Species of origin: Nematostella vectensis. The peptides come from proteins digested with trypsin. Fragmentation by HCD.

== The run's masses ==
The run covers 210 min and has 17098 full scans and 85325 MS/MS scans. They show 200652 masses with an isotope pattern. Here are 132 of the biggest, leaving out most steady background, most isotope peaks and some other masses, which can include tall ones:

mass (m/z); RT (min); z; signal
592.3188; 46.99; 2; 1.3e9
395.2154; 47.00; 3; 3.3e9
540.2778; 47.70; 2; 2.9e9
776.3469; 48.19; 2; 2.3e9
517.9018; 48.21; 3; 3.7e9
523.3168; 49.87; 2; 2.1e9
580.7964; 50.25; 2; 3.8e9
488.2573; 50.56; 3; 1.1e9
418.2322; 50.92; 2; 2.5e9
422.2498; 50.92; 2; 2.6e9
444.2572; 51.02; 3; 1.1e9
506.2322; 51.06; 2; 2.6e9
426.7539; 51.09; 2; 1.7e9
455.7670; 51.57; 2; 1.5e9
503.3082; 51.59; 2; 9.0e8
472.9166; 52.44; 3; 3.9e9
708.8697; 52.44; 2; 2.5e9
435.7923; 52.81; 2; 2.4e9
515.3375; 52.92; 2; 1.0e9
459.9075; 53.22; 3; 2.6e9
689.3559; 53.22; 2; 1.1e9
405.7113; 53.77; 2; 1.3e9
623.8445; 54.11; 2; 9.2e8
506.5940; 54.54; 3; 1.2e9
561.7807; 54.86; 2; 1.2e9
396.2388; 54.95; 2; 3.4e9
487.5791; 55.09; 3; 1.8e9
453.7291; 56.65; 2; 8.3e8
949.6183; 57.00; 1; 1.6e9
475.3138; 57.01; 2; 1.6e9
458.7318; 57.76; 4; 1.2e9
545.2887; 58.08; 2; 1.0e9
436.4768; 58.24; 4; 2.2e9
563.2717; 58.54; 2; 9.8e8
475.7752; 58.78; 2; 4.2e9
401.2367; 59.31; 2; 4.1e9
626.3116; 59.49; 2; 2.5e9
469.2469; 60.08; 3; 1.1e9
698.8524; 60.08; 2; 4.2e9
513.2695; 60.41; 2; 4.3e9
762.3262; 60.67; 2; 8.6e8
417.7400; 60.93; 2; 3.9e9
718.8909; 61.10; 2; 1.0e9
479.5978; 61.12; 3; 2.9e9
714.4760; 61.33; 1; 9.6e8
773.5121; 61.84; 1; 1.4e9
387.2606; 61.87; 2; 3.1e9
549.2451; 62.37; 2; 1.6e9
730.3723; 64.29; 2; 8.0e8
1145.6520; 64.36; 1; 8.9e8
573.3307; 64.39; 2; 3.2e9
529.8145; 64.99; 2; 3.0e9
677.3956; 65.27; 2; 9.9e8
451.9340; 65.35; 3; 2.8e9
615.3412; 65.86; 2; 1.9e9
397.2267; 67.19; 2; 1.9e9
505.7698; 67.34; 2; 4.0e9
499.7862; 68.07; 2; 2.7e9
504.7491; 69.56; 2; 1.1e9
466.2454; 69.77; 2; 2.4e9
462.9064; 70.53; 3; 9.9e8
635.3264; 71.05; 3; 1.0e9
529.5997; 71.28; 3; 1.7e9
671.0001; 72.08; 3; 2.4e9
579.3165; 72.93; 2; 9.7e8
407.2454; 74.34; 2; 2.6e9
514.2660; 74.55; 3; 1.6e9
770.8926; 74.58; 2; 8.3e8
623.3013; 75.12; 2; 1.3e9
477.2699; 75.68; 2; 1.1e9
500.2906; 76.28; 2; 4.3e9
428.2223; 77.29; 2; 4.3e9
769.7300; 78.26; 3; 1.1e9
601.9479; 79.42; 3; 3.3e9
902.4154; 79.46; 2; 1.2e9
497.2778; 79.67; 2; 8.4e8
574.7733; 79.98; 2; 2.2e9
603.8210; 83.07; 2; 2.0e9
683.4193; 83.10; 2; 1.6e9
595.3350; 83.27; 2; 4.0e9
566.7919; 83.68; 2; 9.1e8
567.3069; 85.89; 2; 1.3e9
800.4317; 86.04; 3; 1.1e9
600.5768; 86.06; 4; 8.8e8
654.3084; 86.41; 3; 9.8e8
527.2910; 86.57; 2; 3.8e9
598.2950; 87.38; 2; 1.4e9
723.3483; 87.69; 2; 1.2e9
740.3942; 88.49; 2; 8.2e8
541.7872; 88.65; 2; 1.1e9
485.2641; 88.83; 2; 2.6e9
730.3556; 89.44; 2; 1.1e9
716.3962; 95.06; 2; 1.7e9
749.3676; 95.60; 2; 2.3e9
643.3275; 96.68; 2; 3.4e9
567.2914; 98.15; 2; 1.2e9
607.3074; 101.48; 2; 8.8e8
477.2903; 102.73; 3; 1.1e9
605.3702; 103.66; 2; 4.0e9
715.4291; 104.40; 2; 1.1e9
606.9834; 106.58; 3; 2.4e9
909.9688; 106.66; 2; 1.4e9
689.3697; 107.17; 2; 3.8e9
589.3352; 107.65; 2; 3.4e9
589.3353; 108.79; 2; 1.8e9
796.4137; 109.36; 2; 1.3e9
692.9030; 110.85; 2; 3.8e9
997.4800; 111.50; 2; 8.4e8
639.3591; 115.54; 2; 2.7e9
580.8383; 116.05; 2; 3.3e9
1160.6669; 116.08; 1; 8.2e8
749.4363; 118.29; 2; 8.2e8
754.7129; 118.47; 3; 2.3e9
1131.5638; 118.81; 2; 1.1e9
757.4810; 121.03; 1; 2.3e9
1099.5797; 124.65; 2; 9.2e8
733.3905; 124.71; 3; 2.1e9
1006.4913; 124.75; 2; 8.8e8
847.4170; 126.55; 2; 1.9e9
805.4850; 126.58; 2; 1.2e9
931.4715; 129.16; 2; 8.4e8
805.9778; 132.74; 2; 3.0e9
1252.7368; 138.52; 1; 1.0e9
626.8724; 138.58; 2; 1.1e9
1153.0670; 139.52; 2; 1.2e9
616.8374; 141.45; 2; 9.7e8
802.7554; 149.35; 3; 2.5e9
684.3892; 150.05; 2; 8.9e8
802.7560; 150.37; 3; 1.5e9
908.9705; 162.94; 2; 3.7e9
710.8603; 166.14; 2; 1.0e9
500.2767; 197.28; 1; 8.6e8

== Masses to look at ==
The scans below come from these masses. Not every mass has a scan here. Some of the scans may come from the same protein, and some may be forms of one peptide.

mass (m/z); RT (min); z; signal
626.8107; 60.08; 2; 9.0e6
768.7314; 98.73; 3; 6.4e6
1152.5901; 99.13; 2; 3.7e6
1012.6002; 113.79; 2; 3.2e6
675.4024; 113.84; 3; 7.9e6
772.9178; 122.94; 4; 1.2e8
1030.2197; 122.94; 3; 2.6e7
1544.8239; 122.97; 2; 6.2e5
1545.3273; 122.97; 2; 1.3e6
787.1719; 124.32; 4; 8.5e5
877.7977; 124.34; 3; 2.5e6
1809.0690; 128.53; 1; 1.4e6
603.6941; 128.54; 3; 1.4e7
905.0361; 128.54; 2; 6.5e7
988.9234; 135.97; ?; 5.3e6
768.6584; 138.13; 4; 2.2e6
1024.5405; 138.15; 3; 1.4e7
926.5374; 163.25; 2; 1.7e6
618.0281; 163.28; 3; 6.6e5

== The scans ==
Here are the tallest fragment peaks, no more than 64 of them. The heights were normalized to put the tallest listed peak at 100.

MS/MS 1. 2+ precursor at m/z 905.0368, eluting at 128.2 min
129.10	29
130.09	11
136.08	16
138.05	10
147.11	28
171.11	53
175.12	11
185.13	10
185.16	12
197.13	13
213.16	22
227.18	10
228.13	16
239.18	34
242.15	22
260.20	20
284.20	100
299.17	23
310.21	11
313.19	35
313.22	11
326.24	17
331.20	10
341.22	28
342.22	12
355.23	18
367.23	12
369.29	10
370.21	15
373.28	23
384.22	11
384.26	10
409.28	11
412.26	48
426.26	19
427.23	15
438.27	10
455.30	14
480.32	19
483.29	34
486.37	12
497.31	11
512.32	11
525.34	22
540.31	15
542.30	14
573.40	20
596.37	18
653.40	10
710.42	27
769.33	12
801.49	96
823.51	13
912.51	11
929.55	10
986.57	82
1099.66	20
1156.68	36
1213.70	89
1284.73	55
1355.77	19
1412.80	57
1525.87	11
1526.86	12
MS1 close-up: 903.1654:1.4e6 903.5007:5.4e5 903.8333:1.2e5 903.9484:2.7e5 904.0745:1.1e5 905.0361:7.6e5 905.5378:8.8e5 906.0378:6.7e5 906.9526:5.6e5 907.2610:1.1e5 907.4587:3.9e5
Candidate sequences:
1. VAILGAAGGIGQPMSLLLK, 99%
Explained peaks: 129.10 = y(1)-H2O; 130.09 = y(1)-NH3; 147.11 = y(1); 171.11 = b(2); 185.13 = AI internal; 227.18 = IL internal; 228.13 = GGI internal; 242.15 = LGA internal; 260.20 = y(2); 284.20 = b(3); 299.17 = IGQ internal; 313.19 = LGAA internal; 355.23 = AILG internal; 373.28 = y(3); 486.37 = y(4); 525.34 = b(6); 542.30 = PMSLL internal; 573.40 = y(5); 596.37 = b(7); 653.40 = b(8); 710.42 = b(9); 801.49 = y(7); 823.51 = b(10); 912.51 = y(8)-NH3; 929.55 = y(8); 986.57 = y(9); 1099.66 = y(10); 1156.68 = y(11); 1213.70 = y(12); 1284.73 = y(13); 1355.77 = y(14); 1412.80 = y(15); 1525.87 = y(16)

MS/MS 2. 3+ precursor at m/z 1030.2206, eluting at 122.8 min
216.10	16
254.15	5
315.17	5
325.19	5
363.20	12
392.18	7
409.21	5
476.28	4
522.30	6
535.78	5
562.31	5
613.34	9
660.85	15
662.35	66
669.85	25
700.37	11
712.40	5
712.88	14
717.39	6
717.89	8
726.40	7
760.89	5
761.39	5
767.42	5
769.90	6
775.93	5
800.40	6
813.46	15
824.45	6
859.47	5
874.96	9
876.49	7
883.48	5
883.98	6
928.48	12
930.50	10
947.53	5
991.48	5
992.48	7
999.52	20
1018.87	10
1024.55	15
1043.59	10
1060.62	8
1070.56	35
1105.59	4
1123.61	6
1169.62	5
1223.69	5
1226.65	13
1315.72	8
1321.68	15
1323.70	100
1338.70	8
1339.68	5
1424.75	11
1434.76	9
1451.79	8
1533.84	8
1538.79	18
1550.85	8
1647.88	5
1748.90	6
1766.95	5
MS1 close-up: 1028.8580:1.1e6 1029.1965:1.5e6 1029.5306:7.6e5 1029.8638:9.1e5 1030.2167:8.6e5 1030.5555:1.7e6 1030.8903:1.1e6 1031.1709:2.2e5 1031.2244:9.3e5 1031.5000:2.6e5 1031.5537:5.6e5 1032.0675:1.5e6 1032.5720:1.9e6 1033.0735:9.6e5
Candidate sequences:
1. QSPLISHLALYDIVNTPGVAADLSHISTR, 99%
Explained peaks: 216.10 = b(2); 254.15 = PGV internal; 315.17 = VNT internal; 325.19 = PGVA internal; 363.20 = y(3); 392.18 = LYD internal; 409.21 = b(4)-NH3; 476.28 = y(4); 535.78 = y(10) 2+; 613.34 = y(5); 660.85 = b(12)-H2O 2+; 662.35 = y(13) 2+; 669.85 = b(12) 2+; 700.37 = y(6); 712.88 = y(14) 2+; 717.39 = b(13)-H2O 2+; 717.89 = b(13)-H2O 2+ isotope; 726.40 = b(13) 2+; 760.89 = y(15)-H2O 2+; 761.39 = y(15)-NH3 2+; 767.42 = b(14)-NH3 2+; 769.90 = y(15) 2+; 775.93 = b(14) 2+; 813.46 = y(7); 824.45 = b(15)-NH3 2+; 859.47 = b(8)-NH3; 874.96 = b(16)-NH3 2+; 876.49 = b(8); 883.48 = b(16) 2+; 883.98 = b(16) 2+ isotope; 928.48 = y(8); 930.50 = b(9)-NH3; 947.53 = b(9); 999.52 = y(9); 1024.55 = precursor-NH3 3+; 1043.59 = b(10)-NH3; 1060.62 = b(10); 1070.56 = y(10); 1169.62 = y(11); 1223.69 = b(11); 1226.65 = y(12); 1321.68 = b(12)-NH3; 1323.70 = y(13); 1338.70 = b(12); 1424.75 = y(14); 1434.76 = b(13)-NH3; 1451.79 = b(13); 1533.84 = b(14)-NH3; 1538.79 = y(15); 1550.85 = b(14); 1647.88 = b(15)-NH3

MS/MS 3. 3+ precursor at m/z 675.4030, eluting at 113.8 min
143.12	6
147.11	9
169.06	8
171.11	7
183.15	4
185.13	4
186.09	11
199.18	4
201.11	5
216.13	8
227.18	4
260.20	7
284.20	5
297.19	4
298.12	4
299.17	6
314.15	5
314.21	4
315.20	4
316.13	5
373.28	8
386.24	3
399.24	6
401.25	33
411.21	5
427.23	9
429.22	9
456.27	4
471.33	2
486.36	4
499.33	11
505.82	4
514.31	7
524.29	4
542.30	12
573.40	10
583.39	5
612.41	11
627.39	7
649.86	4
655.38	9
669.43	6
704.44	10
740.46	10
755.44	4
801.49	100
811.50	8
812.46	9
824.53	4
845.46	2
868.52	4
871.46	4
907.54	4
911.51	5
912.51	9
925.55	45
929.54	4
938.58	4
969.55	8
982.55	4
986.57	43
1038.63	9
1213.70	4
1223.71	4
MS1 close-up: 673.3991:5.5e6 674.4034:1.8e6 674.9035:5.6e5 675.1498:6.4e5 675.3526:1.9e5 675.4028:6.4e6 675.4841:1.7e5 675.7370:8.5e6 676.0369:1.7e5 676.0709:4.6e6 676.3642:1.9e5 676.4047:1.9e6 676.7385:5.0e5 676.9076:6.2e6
Compared with scan 1, the neutral mass is about 215.13 Da heavier. Recurring here: scan 1's y(2), y(3), y(4), y(5), y(7), y(8), y(9) and y(12). Moved by the same mass: that scan's b(2) to 386.24 (b(4) here), b(3) to 499.33 (b(5) here), b(6) to 740.46 (b(8) here), b(7) to 811.50 (b(9) here), b(8) to 868.52 (b(10) here).
Candidate sequences:
1. SKVAILGAAGGIGQPMSLLLK, 99%
Explained peaks: 143.12 = VA-CO internal; 147.11 = y(1); 171.11 = VA internal; 185.13 = AI internal; 186.09 = GQ internal; 199.18 = IL-CO internal; 216.13 = b(2); 227.18 = IL internal; 260.20 = y(2); 284.20 = VAI internal; 297.19 = b(3)-H2O; 298.12 = PMS-H2O internal; 299.17 = IGQ internal; 314.21 = SLL internal; 315.20 = b(3); 316.13 = PMS internal; 373.28 = y(3); 386.24 = b(4); 401.25 = y(7) 2+; 429.22 = PMSL internal; 456.27 = y(8)-H2O 2+; 471.33 = a(5); 486.36 = y(4); 499.33 = b(5); 542.30 = PMSLL internal; 573.40 = y(5); 612.41 = b(6); 655.38 = PMSLLL internal; 669.43 = b(7); 704.44 = y(6); 740.46 = b(8); 801.49 = y(7); 811.50 = b(9); 868.52 = b(10); 907.54 = b(11)-H2O; 912.51 = y(8)-NH3; 925.55 = b(11); 929.54 = y(8); 969.55 = y(9)-NH3; 986.57 = y(9); 1038.63 = b(12); 1213.70 = y(12); 1223.71 = b(14)

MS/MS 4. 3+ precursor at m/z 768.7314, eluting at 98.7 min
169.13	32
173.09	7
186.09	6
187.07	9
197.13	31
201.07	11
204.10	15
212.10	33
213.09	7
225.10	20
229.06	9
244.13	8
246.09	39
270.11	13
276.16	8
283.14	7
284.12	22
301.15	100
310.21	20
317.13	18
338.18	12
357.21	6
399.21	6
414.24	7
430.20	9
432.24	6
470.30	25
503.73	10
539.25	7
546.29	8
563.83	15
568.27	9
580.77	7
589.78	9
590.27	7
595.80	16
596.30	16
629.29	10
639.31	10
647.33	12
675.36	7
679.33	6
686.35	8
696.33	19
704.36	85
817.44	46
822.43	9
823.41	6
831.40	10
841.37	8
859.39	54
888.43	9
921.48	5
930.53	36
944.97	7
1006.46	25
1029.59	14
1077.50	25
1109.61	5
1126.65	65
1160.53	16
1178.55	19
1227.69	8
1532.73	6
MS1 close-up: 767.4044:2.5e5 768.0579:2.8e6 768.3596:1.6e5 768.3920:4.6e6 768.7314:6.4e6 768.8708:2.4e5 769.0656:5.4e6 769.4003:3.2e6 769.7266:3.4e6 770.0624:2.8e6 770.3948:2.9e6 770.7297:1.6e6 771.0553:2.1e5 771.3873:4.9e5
Candidate sequences:
1. SHLTEAGYFATPVLLGTNGVEK, 99%
Explained peaks: 169.13 = PV-CO internal; 173.09 = AT internal; 197.13 = PV internal; 225.10 = b(2); 276.16 = y(2); 310.21 = PVL internal; 338.18 = b(3); 357.21 = y(3)-H2O; 414.24 = y(4)-H2O; 430.20 = b(8) 2+; 432.24 = y(4); 503.73 = b(9) 2+; 539.25 = b(10) 2+; 546.29 = y(5); 563.83 = y(11) 2+; 568.27 = b(5); 580.77 = b(11)-H2O 2+; 589.78 = b(11) 2+; 629.29 = b(12)-H2O 2+; 639.31 = b(6); 647.33 = y(6); 686.35 = y(7)-H2O; 696.33 = b(7); 704.36 = y(7); 817.44 = y(8); 831.40 = a(8); 859.39 = b(8); 930.53 = y(9); 1006.46 = b(9); 1029.59 = y(10); 1077.50 = b(10); 1109.61 = y(11)-NH3; 1126.65 = y(11); 1160.53 = b(11)-H2O; 1178.55 = b(11); 1227.69 = y(12)

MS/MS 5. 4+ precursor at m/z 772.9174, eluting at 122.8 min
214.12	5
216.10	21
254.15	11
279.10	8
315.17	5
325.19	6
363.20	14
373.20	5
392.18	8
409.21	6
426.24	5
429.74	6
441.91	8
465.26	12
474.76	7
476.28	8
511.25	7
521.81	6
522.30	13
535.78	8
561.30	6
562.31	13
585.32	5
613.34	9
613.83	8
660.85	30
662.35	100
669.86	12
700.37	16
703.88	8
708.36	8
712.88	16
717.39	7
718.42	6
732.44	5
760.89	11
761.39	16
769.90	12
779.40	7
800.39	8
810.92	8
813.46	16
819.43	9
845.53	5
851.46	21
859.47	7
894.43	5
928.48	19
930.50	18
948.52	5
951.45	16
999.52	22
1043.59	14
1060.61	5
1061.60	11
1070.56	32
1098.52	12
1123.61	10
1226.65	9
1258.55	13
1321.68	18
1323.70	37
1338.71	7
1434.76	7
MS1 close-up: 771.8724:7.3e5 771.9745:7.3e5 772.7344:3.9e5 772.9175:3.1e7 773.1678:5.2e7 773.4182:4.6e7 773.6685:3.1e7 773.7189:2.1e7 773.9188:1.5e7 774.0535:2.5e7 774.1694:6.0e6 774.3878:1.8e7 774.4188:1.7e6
Same neutral mass as scan 2, in a different charge state and at about the same time. The peaks in common include scan 2's y(9), y(10), y(10) 2+, y(12), y(13), y(13) 2+, y(14) 2+ and y(15) 2+.
Candidate sequences:
1. QSPLISHLALYDIVNTPGVAADLSHISTR, 99%
Explained peaks: 214.12 = VN internal; 216.10 = b(2); 254.15 = PGV internal; 279.10 = YD internal; 315.17 = VNT internal; 325.19 = PGVA internal; 363.20 = y(3); 373.20 = b(7)-H2O 2+; 392.18 = LYD internal; 409.21 = b(4)-NH3; 426.24 = b(4); 429.74 = b(8)-H2O 2+; 441.91 = y(13) 3+; 465.26 = b(9)-H2O 2+; 476.28 = y(4); 511.25 = PGVAAD internal; 521.81 = b(10)-H2O 2+; 535.78 = y(10) 2+; 585.32 = y(11) 2+; 613.34 = y(5); 613.83 = y(12) 2+; 660.85 = b(12)-H2O 2+; 662.35 = y(13) 2+; 669.86 = b(12) 2+; 700.37 = y(6); 703.88 = y(14)-H2O 2+; 712.88 = y(14) 2+; 717.39 = b(13)-H2O 2+; 760.89 = y(15)-H2O 2+; 761.39 = y(15)-NH3 2+; 769.90 = y(15) 2+; 810.92 = y(16)-NH3 2+; 813.46 = y(7); 819.43 = y(16) 2+; 859.47 = b(8)-NH3; 928.48 = y(8); 930.50 = b(9)-NH3; 999.52 = y(9); 1043.59 = b(10)-NH3; 1060.61 = b(10); 1070.56 = y(10); 1226.65 = y(12); 1321.68 = b(12)-NH3; 1323.70 = y(13); 1338.71 = b(12); 1434.76 = b(13)-NH3

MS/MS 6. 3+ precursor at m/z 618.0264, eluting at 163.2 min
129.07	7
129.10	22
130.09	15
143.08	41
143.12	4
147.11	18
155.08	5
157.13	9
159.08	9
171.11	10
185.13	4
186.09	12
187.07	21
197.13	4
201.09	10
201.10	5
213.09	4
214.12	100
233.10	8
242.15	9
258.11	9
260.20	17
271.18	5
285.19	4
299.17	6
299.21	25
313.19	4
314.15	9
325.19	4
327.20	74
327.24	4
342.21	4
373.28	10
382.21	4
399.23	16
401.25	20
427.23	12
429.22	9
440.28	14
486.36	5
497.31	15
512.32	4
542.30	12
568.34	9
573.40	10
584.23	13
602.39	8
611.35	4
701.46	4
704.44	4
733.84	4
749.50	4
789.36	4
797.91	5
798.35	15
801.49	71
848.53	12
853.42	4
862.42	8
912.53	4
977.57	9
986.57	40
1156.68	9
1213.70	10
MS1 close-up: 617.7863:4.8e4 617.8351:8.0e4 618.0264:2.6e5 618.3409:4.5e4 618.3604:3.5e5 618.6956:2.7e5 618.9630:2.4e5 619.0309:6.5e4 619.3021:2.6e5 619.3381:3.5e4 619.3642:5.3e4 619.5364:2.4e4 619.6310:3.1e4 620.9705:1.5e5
Relative to scan 1, the neutral mass is about 43.00 Da heavier. The peaks in common include scan 1's y(2), y(3), y(4), y(5), y(7), y(9), y(11) and y(12). Moved by the same mass: that scan's b(3) to 327.20, b(6) to 568.34.
Candidate sequences:
1. [Carbamyl]-VAILGAAGGIGQPMSLLLK, 90%
Explained peaks: 129.07 = GA internal; 129.10 = y(1)-H2O; 130.09 = y(1)-NH3; 143.08 = b(1); 143.12 = LG-CO internal; 147.11 = y(1); 157.13 = AI-CO internal; 171.11 = LG internal; 185.13 = AI internal; 186.09 = GQ internal; 214.12 = b(2); 242.15 = LGA internal; 260.20 = y(2); 299.17 = IGQ internal; 299.21 = a(3); 313.19 = LGAA internal; 327.20 = b(3); 373.28 = y(3); 401.25 = y(7) 2+; 429.22 = PMSL internal; 440.28 = b(4); 486.36 = y(4); 497.31 = b(5); 542.30 = PMSLL internal; 568.34 = b(6); 573.40 = y(5); 704.44 = y(6); 801.49 = y(7); 986.57 = y(9); 1156.68 = y(11); 1213.70 = y(12)

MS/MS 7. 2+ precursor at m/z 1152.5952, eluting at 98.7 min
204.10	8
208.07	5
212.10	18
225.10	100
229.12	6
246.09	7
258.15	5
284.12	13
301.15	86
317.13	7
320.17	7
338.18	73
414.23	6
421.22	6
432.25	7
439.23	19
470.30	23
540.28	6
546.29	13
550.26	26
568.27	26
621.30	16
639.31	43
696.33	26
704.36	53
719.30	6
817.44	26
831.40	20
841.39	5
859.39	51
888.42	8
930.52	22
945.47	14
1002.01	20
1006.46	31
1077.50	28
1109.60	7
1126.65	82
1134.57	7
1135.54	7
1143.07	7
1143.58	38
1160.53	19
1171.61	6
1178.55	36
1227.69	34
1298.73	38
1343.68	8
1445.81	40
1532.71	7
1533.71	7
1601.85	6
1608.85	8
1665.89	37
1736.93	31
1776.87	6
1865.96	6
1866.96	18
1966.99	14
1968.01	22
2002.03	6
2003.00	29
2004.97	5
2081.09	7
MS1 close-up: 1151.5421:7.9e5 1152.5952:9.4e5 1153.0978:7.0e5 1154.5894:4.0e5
Same neutral mass as scan 4, in a different charge state and at about the same time. Shared peaks include scan 4's b(11), y(4), y(5), y(7), y(8), y(9), y(11) and y(12).
Candidate sequences:
1. SHLTEAGYFATPVLLGTNGVEK, 99%
Explained peaks: 225.10 = b(2); 229.12 = VE internal; 258.15 = y(2)-H2O; 320.17 = b(3)-H2O; 338.18 = b(3); 414.23 = y(4)-H2O; 421.22 = b(4)-H2O; 432.25 = y(4); 439.23 = b(4); 540.28 = a(5); 546.29 = y(5); 550.26 = b(5)-H2O; 568.27 = b(5); 621.30 = b(6)-H2O; 639.31 = b(6); 696.33 = b(7); 704.36 = y(7); 817.44 = y(8); 831.40 = a(8); 841.39 = b(8)-H2O; 859.39 = b(8); 930.52 = y(9); 1006.46 = b(9); 1077.50 = b(10); 1126.65 = y(11); 1143.58 = precursor-H2O 2+; 1160.53 = b(11)-H2O; 1178.55 = b(11); 1227.69 = y(12); 1298.73 = y(13); 1445.81 = y(14); 1608.85 = y(15); 1665.89 = y(16); 1736.93 = y(17); 1865.96 = y(18); 1966.99 = y(19)

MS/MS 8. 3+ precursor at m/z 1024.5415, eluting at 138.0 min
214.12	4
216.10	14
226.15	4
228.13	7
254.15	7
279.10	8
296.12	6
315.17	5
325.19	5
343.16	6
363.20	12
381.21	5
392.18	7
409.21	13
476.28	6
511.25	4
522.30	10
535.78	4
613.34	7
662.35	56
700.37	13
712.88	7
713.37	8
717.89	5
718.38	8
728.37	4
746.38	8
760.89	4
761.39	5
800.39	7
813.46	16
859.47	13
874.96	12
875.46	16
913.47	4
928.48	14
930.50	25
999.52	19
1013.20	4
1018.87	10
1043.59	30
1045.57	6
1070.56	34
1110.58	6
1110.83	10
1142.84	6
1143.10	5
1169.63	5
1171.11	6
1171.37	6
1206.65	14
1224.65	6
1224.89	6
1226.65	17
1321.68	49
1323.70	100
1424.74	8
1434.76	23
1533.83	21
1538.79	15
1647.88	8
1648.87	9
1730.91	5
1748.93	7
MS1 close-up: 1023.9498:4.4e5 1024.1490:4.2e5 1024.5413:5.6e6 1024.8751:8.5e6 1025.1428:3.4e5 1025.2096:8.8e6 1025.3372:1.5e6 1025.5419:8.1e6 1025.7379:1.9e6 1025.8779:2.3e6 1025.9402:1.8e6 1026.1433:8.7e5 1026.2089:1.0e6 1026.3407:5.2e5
Compared with scan 2, the neutral mass is about 17.04 Da lighter. Recurring here: that scan's y(10) 2+, y(11), y(12), y(13), y(13) 2+, y(14), y(14) 2+ and y(15). Moved by the same mass: scan 2's b(8) to 859.47, b(9) to 930.50, b(10) to 1043.59, b(11) to 1206.65, b(12) to 1321.68.
Candidate sequences:
1. [Gln->pyro-Glu]-QSPLISHLALYDIVNTPGVAADLSHISTR, 99%
Explained peaks: 214.12 = VN internal; 216.10 = NT internal; 228.13 = GVA internal; 254.15 = PGV internal; 279.10 = b(3)-NH3; 296.12 = b(3); 315.17 = VNT internal; 325.19 = PGVA internal; 363.20 = y(3); 381.21 = a(4); 392.18 = b(4)-NH3; 409.21 = b(4); 476.28 = y(4); 511.25 = PGVAAD internal; 522.30 = b(5); 535.78 = y(10) 2+; 613.34 = y(5); 662.35 = y(13) 2+; 700.37 = y(6); 712.88 = y(14) 2+; 713.37 = y(14) 2+ isotope; 717.89 = b(13) 2+; 718.38 = a(7); 728.37 = b(7)-H2O; 746.38 = b(7); 760.89 = y(15)-H2O 2+; 761.39 = y(15)-NH3 2+; 813.46 = y(7); 859.47 = b(8); 874.96 = b(16) 2+; 875.46 = b(16) 2+ isotope; 913.47 = b(9)-NH3; 928.48 = y(8); 930.50 = b(9); 999.52 = y(9); 1018.87 = precursor-NH3 3+; 1043.59 = b(10); 1070.56 = y(10); 1169.63 = y(11); 1206.65 = b(11); 1226.65 = y(12); 1321.68 = b(12); 1323.70 = y(13); 1424.74 = y(14); 1434.76 = b(13); 1533.83 = b(14); 1538.79 = y(15); 1647.88 = b(15); 1730.91 = b(16)-H2O; 1748.93 = b(16)

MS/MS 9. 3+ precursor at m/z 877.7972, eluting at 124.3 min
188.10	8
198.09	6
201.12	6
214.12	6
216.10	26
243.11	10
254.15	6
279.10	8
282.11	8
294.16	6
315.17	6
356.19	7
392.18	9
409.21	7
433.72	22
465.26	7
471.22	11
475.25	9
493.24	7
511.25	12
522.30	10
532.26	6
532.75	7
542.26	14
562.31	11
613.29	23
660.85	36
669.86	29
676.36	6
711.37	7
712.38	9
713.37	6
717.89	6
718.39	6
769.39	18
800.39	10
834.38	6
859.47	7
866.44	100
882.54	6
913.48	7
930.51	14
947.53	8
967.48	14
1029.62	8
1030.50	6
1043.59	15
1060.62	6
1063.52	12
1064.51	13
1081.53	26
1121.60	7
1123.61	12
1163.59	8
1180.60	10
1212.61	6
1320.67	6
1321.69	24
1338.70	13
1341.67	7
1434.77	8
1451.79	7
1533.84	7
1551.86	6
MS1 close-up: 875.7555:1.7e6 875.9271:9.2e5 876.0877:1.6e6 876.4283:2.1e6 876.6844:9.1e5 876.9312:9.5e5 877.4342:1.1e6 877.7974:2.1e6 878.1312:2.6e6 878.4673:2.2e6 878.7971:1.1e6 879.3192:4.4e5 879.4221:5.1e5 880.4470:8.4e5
Relative to scan 2, this peptide measures about 457.27 Da lighter. The peaks in common include that scan's b(2), b(9), b(10), b(12), b(12) 2+ and b(13). Shifted by that mass: that scan's y(6) to 243.11 (y(2) here), y(7) to 356.19 (y(3) here), y(8) to 471.22 (y(4) here), y(9) to 542.26 (y(5) here), y(10) to 613.29 (y(6) here).
Candidate sequences:
1. QSPLISHLALYDIVNTPGVAADLSH, 99%
Explained peaks: 188.10 = a(2); 198.09 = b(2)-H2O; 201.12 = IS internal; 214.12 = VN internal; 216.10 = b(2); 243.11 = y(2); 254.15 = PGV internal; 279.10 = YD internal; 315.17 = VNT internal; 356.19 = y(3); 392.18 = LYD internal; 409.21 = b(4)-NH3; 433.72 = y(9) 2+; 471.22 = y(4); 511.25 = PGVAAD internal; 532.26 = y(11)-H2O 2+; 532.75 = y(11)-NH3 2+; 542.26 = y(5); 613.29 = y(6); 660.85 = b(12)-H2O 2+; 669.86 = b(12) 2+; 717.89 = b(13)-NH3 2+; 718.39 = b(13)-NH3 2+ isotope; 769.39 = y(8); 859.47 = b(8)-NH3; 866.44 = y(9); 930.51 = b(9)-NH3; 947.53 = b(9); 967.48 = y(10); 1043.59 = b(10)-NH3; 1060.62 = b(10); 1063.52 = y(11)-H2O; 1064.51 = y(11)-NH3; 1081.53 = y(11); 1180.60 = y(12); 1321.69 = b(12)-NH3; 1338.70 = b(12); 1434.77 = b(13)-NH3; 1451.79 = b(13); 1533.84 = b(14)-NH3

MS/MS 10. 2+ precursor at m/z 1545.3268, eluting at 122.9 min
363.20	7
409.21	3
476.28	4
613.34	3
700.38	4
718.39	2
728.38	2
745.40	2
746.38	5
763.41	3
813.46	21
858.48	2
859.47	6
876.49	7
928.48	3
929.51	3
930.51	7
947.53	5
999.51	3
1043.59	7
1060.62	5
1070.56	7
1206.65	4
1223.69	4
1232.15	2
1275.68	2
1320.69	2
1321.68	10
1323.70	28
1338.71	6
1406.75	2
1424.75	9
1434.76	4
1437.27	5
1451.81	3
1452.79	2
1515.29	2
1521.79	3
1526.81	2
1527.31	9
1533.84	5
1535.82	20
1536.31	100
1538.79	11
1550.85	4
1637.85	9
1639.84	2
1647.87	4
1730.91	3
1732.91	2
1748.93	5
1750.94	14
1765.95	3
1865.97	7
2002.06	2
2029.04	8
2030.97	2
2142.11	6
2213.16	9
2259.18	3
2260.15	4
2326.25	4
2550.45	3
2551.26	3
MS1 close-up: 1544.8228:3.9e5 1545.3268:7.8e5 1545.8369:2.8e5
Candidate sequences:
1. QSPLISHLALYDIVNTPGVAADLSHISTR as its M+1 isotope, 99%
Explained peaks: 363.20 = y(3); 409.21 = b(4)-NH3; 476.28 = y(4); 613.34 = y(5); 700.38 = y(6); 745.40 = b(7)-H2O; 746.38 = b(7)-NH3; 763.41 = b(7); 813.46 = y(7); 858.48 = b(8)-H2O; 859.47 = b(8)-NH3; 876.49 = b(8); 928.48 = y(8); 929.51 = b(9)-H2O; 930.51 = b(9)-NH3; 947.53 = b(9); 999.51 = y(9); 1043.59 = b(10)-NH3; 1060.62 = b(10); 1070.56 = y(10); 1206.65 = b(11)-NH3; 1223.69 = b(11); 1232.15 = y(23) 2+; 1275.68 = y(24) 2+; 1320.69 = b(12)-H2O; 1321.68 = b(12)-NH3; 1323.70 = y(13); 1338.71 = b(12); 1406.75 = y(14)-H2O; 1424.75 = y(14); 1434.76 = b(13)-NH3; 1437.27 = y(27) 2+; 1533.84 = b(14)-NH3; 1535.82 = precursor-H2O 2+; 1536.31 = precursor-NH3 2+; 1538.79 = y(15); 1550.85 = b(14); 1637.85 = y(16); 1647.87 = b(15)-NH3; 1732.91 = y(17)-H2O; 1748.93 = b(16)-NH3; 1750.94 = y(17); 1765.95 = b(16); 1865.97 = y(18); 2002.06 = b(19)-NH3; 2029.04 = y(19); 2142.11 = y(20); 2213.16 = y(21); 2259.18 = b(22)-NH3; 2326.25 = y(22)

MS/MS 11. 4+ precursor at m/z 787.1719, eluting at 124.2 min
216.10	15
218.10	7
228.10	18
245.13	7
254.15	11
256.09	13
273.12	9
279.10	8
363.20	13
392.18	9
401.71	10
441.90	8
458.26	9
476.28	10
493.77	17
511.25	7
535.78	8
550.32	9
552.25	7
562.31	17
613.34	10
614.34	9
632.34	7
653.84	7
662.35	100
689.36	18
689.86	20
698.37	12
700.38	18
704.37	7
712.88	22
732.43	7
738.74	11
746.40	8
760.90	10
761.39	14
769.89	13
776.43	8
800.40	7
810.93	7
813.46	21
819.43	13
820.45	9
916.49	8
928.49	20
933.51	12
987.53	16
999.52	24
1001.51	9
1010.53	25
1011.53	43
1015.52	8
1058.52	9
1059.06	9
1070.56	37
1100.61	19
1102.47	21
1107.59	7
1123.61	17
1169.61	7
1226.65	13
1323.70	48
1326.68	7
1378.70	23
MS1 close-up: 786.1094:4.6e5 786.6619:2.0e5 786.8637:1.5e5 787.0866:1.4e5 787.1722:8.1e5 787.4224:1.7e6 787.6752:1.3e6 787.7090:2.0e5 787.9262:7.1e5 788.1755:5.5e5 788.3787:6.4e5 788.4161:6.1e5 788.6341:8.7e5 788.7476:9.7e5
Candidate sequences:
1. [Carbamidomethyl]-QSPLISHLALYDIVNTPGVAADLSHISTR, 40%
2. QSPLISH[Carbamidomethyl]LALYDIVNTPGVAADLSHISTR, 20%
The doubt is over which residue is modified.
Explained peaks (first sequence): 216.10 = NT internal; 245.13 = a(2); 254.15 = PGV internal; 256.09 = b(2)-NH3; 273.12 = b(2); 279.10 = YD internal; 363.20 = y(3); 392.18 = LYD internal; 401.71 = b(7)-H2O 2+; 441.90 = y(13) 3+; 458.26 = b(8)-H2O 2+; 476.28 = y(4); 493.77 = b(9)-H2O 2+; 511.25 = PGVAAD internal; 535.78 = y(10) 2+; 550.32 = b(10)-H2O 2+; 613.34 = y(5); 632.34 = b(11)-NH3 2+; 653.84 = y(13)-NH3 2+; 662.35 = y(13) 2+; 689.36 = b(12)-H2O 2+; 689.86 = b(12)-NH3 2+; 698.37 = b(12) 2+; 700.38 = y(6); 704.37 = y(14)-NH3 2+; 712.88 = y(14) 2+; 760.90 = y(15)-H2O 2+; 761.39 = y(15)-NH3 2+; 769.89 = y(15) 2+; 810.93 = y(16)-NH3 2+; 813.46 = y(7); 819.43 = y(16) 2+; 916.49 = b(8)-NH3; 928.49 = y(8); 933.51 = b(8); 987.53 = y(28) 3+; 999.52 = y(9); 1070.56 = y(10); 1100.61 = b(10)-NH3; 1169.61 = y(11); 1226.65 = y(12); 1323.70 = y(13); 1326.68 = b(25)-H2O 2+; 1378.70 = b(12)-NH3

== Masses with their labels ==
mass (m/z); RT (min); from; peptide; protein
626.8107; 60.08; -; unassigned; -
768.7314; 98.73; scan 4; SHLTEAGYFATPVLLGTNGVEK; a variant or close relative of Malate dehydrogenase (A7T1J0)
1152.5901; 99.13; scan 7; SHLTEAGYFATPVLLGTNGVEK; a variant or close relative of Malate dehydrogenase (A7T1J0)
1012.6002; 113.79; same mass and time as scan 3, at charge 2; SKVAILGAAGGIGQPMSLLLK; Malate dehydrogenase (A7T1J0)
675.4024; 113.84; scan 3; SKVAILGAAGGIGQPMSLLLK; Malate dehydrogenase (A7T1J0)
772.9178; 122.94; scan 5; QSPLISHLALYDIVNTPGVAADLSHISTR; Malate dehydrogenase (A7T1J0)
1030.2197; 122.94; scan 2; QSPLISHLALYDIVNTPGVAADLSHISTR; Malate dehydrogenase (A7T1J0)
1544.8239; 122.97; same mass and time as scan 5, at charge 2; QSPLISHLALYDIVNTPGVAADLSHISTR; Malate dehydrogenase (A7T1J0)
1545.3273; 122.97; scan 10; QSPLISHLALYDIVNTPGVAADLSHISTR as its M+1 isotope; Malate dehydrogenase (A7T1J0)
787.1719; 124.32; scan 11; [Carbamidomethyl]-QSPLISHLALYDIVNTPGVAADLSHISTR (only a guess); Malate dehydrogenase (A7T1J0), if the peptide is right
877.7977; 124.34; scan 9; QSPLISHLALYDIVNTPGVAADLSH; Malate dehydrogenase (A7T1J0)
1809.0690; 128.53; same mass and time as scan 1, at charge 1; VAILGAAGGIGQPMSLLLK; Malate dehydrogenase (A7T1J0)
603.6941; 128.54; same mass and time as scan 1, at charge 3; VAILGAAGGIGQPMSLLLK; Malate dehydrogenase (A7T1J0)
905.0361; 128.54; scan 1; VAILGAAGGIGQPMSLLLK; Malate dehydrogenase (A7T1J0)
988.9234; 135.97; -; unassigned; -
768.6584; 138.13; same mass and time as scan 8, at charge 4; [Gln->pyro-Glu]-QSPLISHLALYDIVNTPGVAADLSHISTR; Malate dehydrogenase (A7T1J0)
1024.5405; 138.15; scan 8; [Gln->pyro-Glu]-QSPLISHLALYDIVNTPGVAADLSHISTR; Malate dehydrogenase (A7T1J0)
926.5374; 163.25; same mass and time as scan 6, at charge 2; [Carbamyl]-VAILGAAGGIGQPMSLLLK; Malate dehydrogenase (A7T1J0)
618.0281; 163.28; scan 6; [Carbamyl]-VAILGAAGGIGQPMSLLLK; Malate dehydrogenase (A7T1J0)

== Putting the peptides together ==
- Scans 1, 2, 3, 4, 5, 6, 7, 8, 9 and 10: 5 peptides of Malate dehydrogenase (NEMVEDRAFT_v1g248519, A7T1J0) or of its close relatives. Scan 11 may belong here too.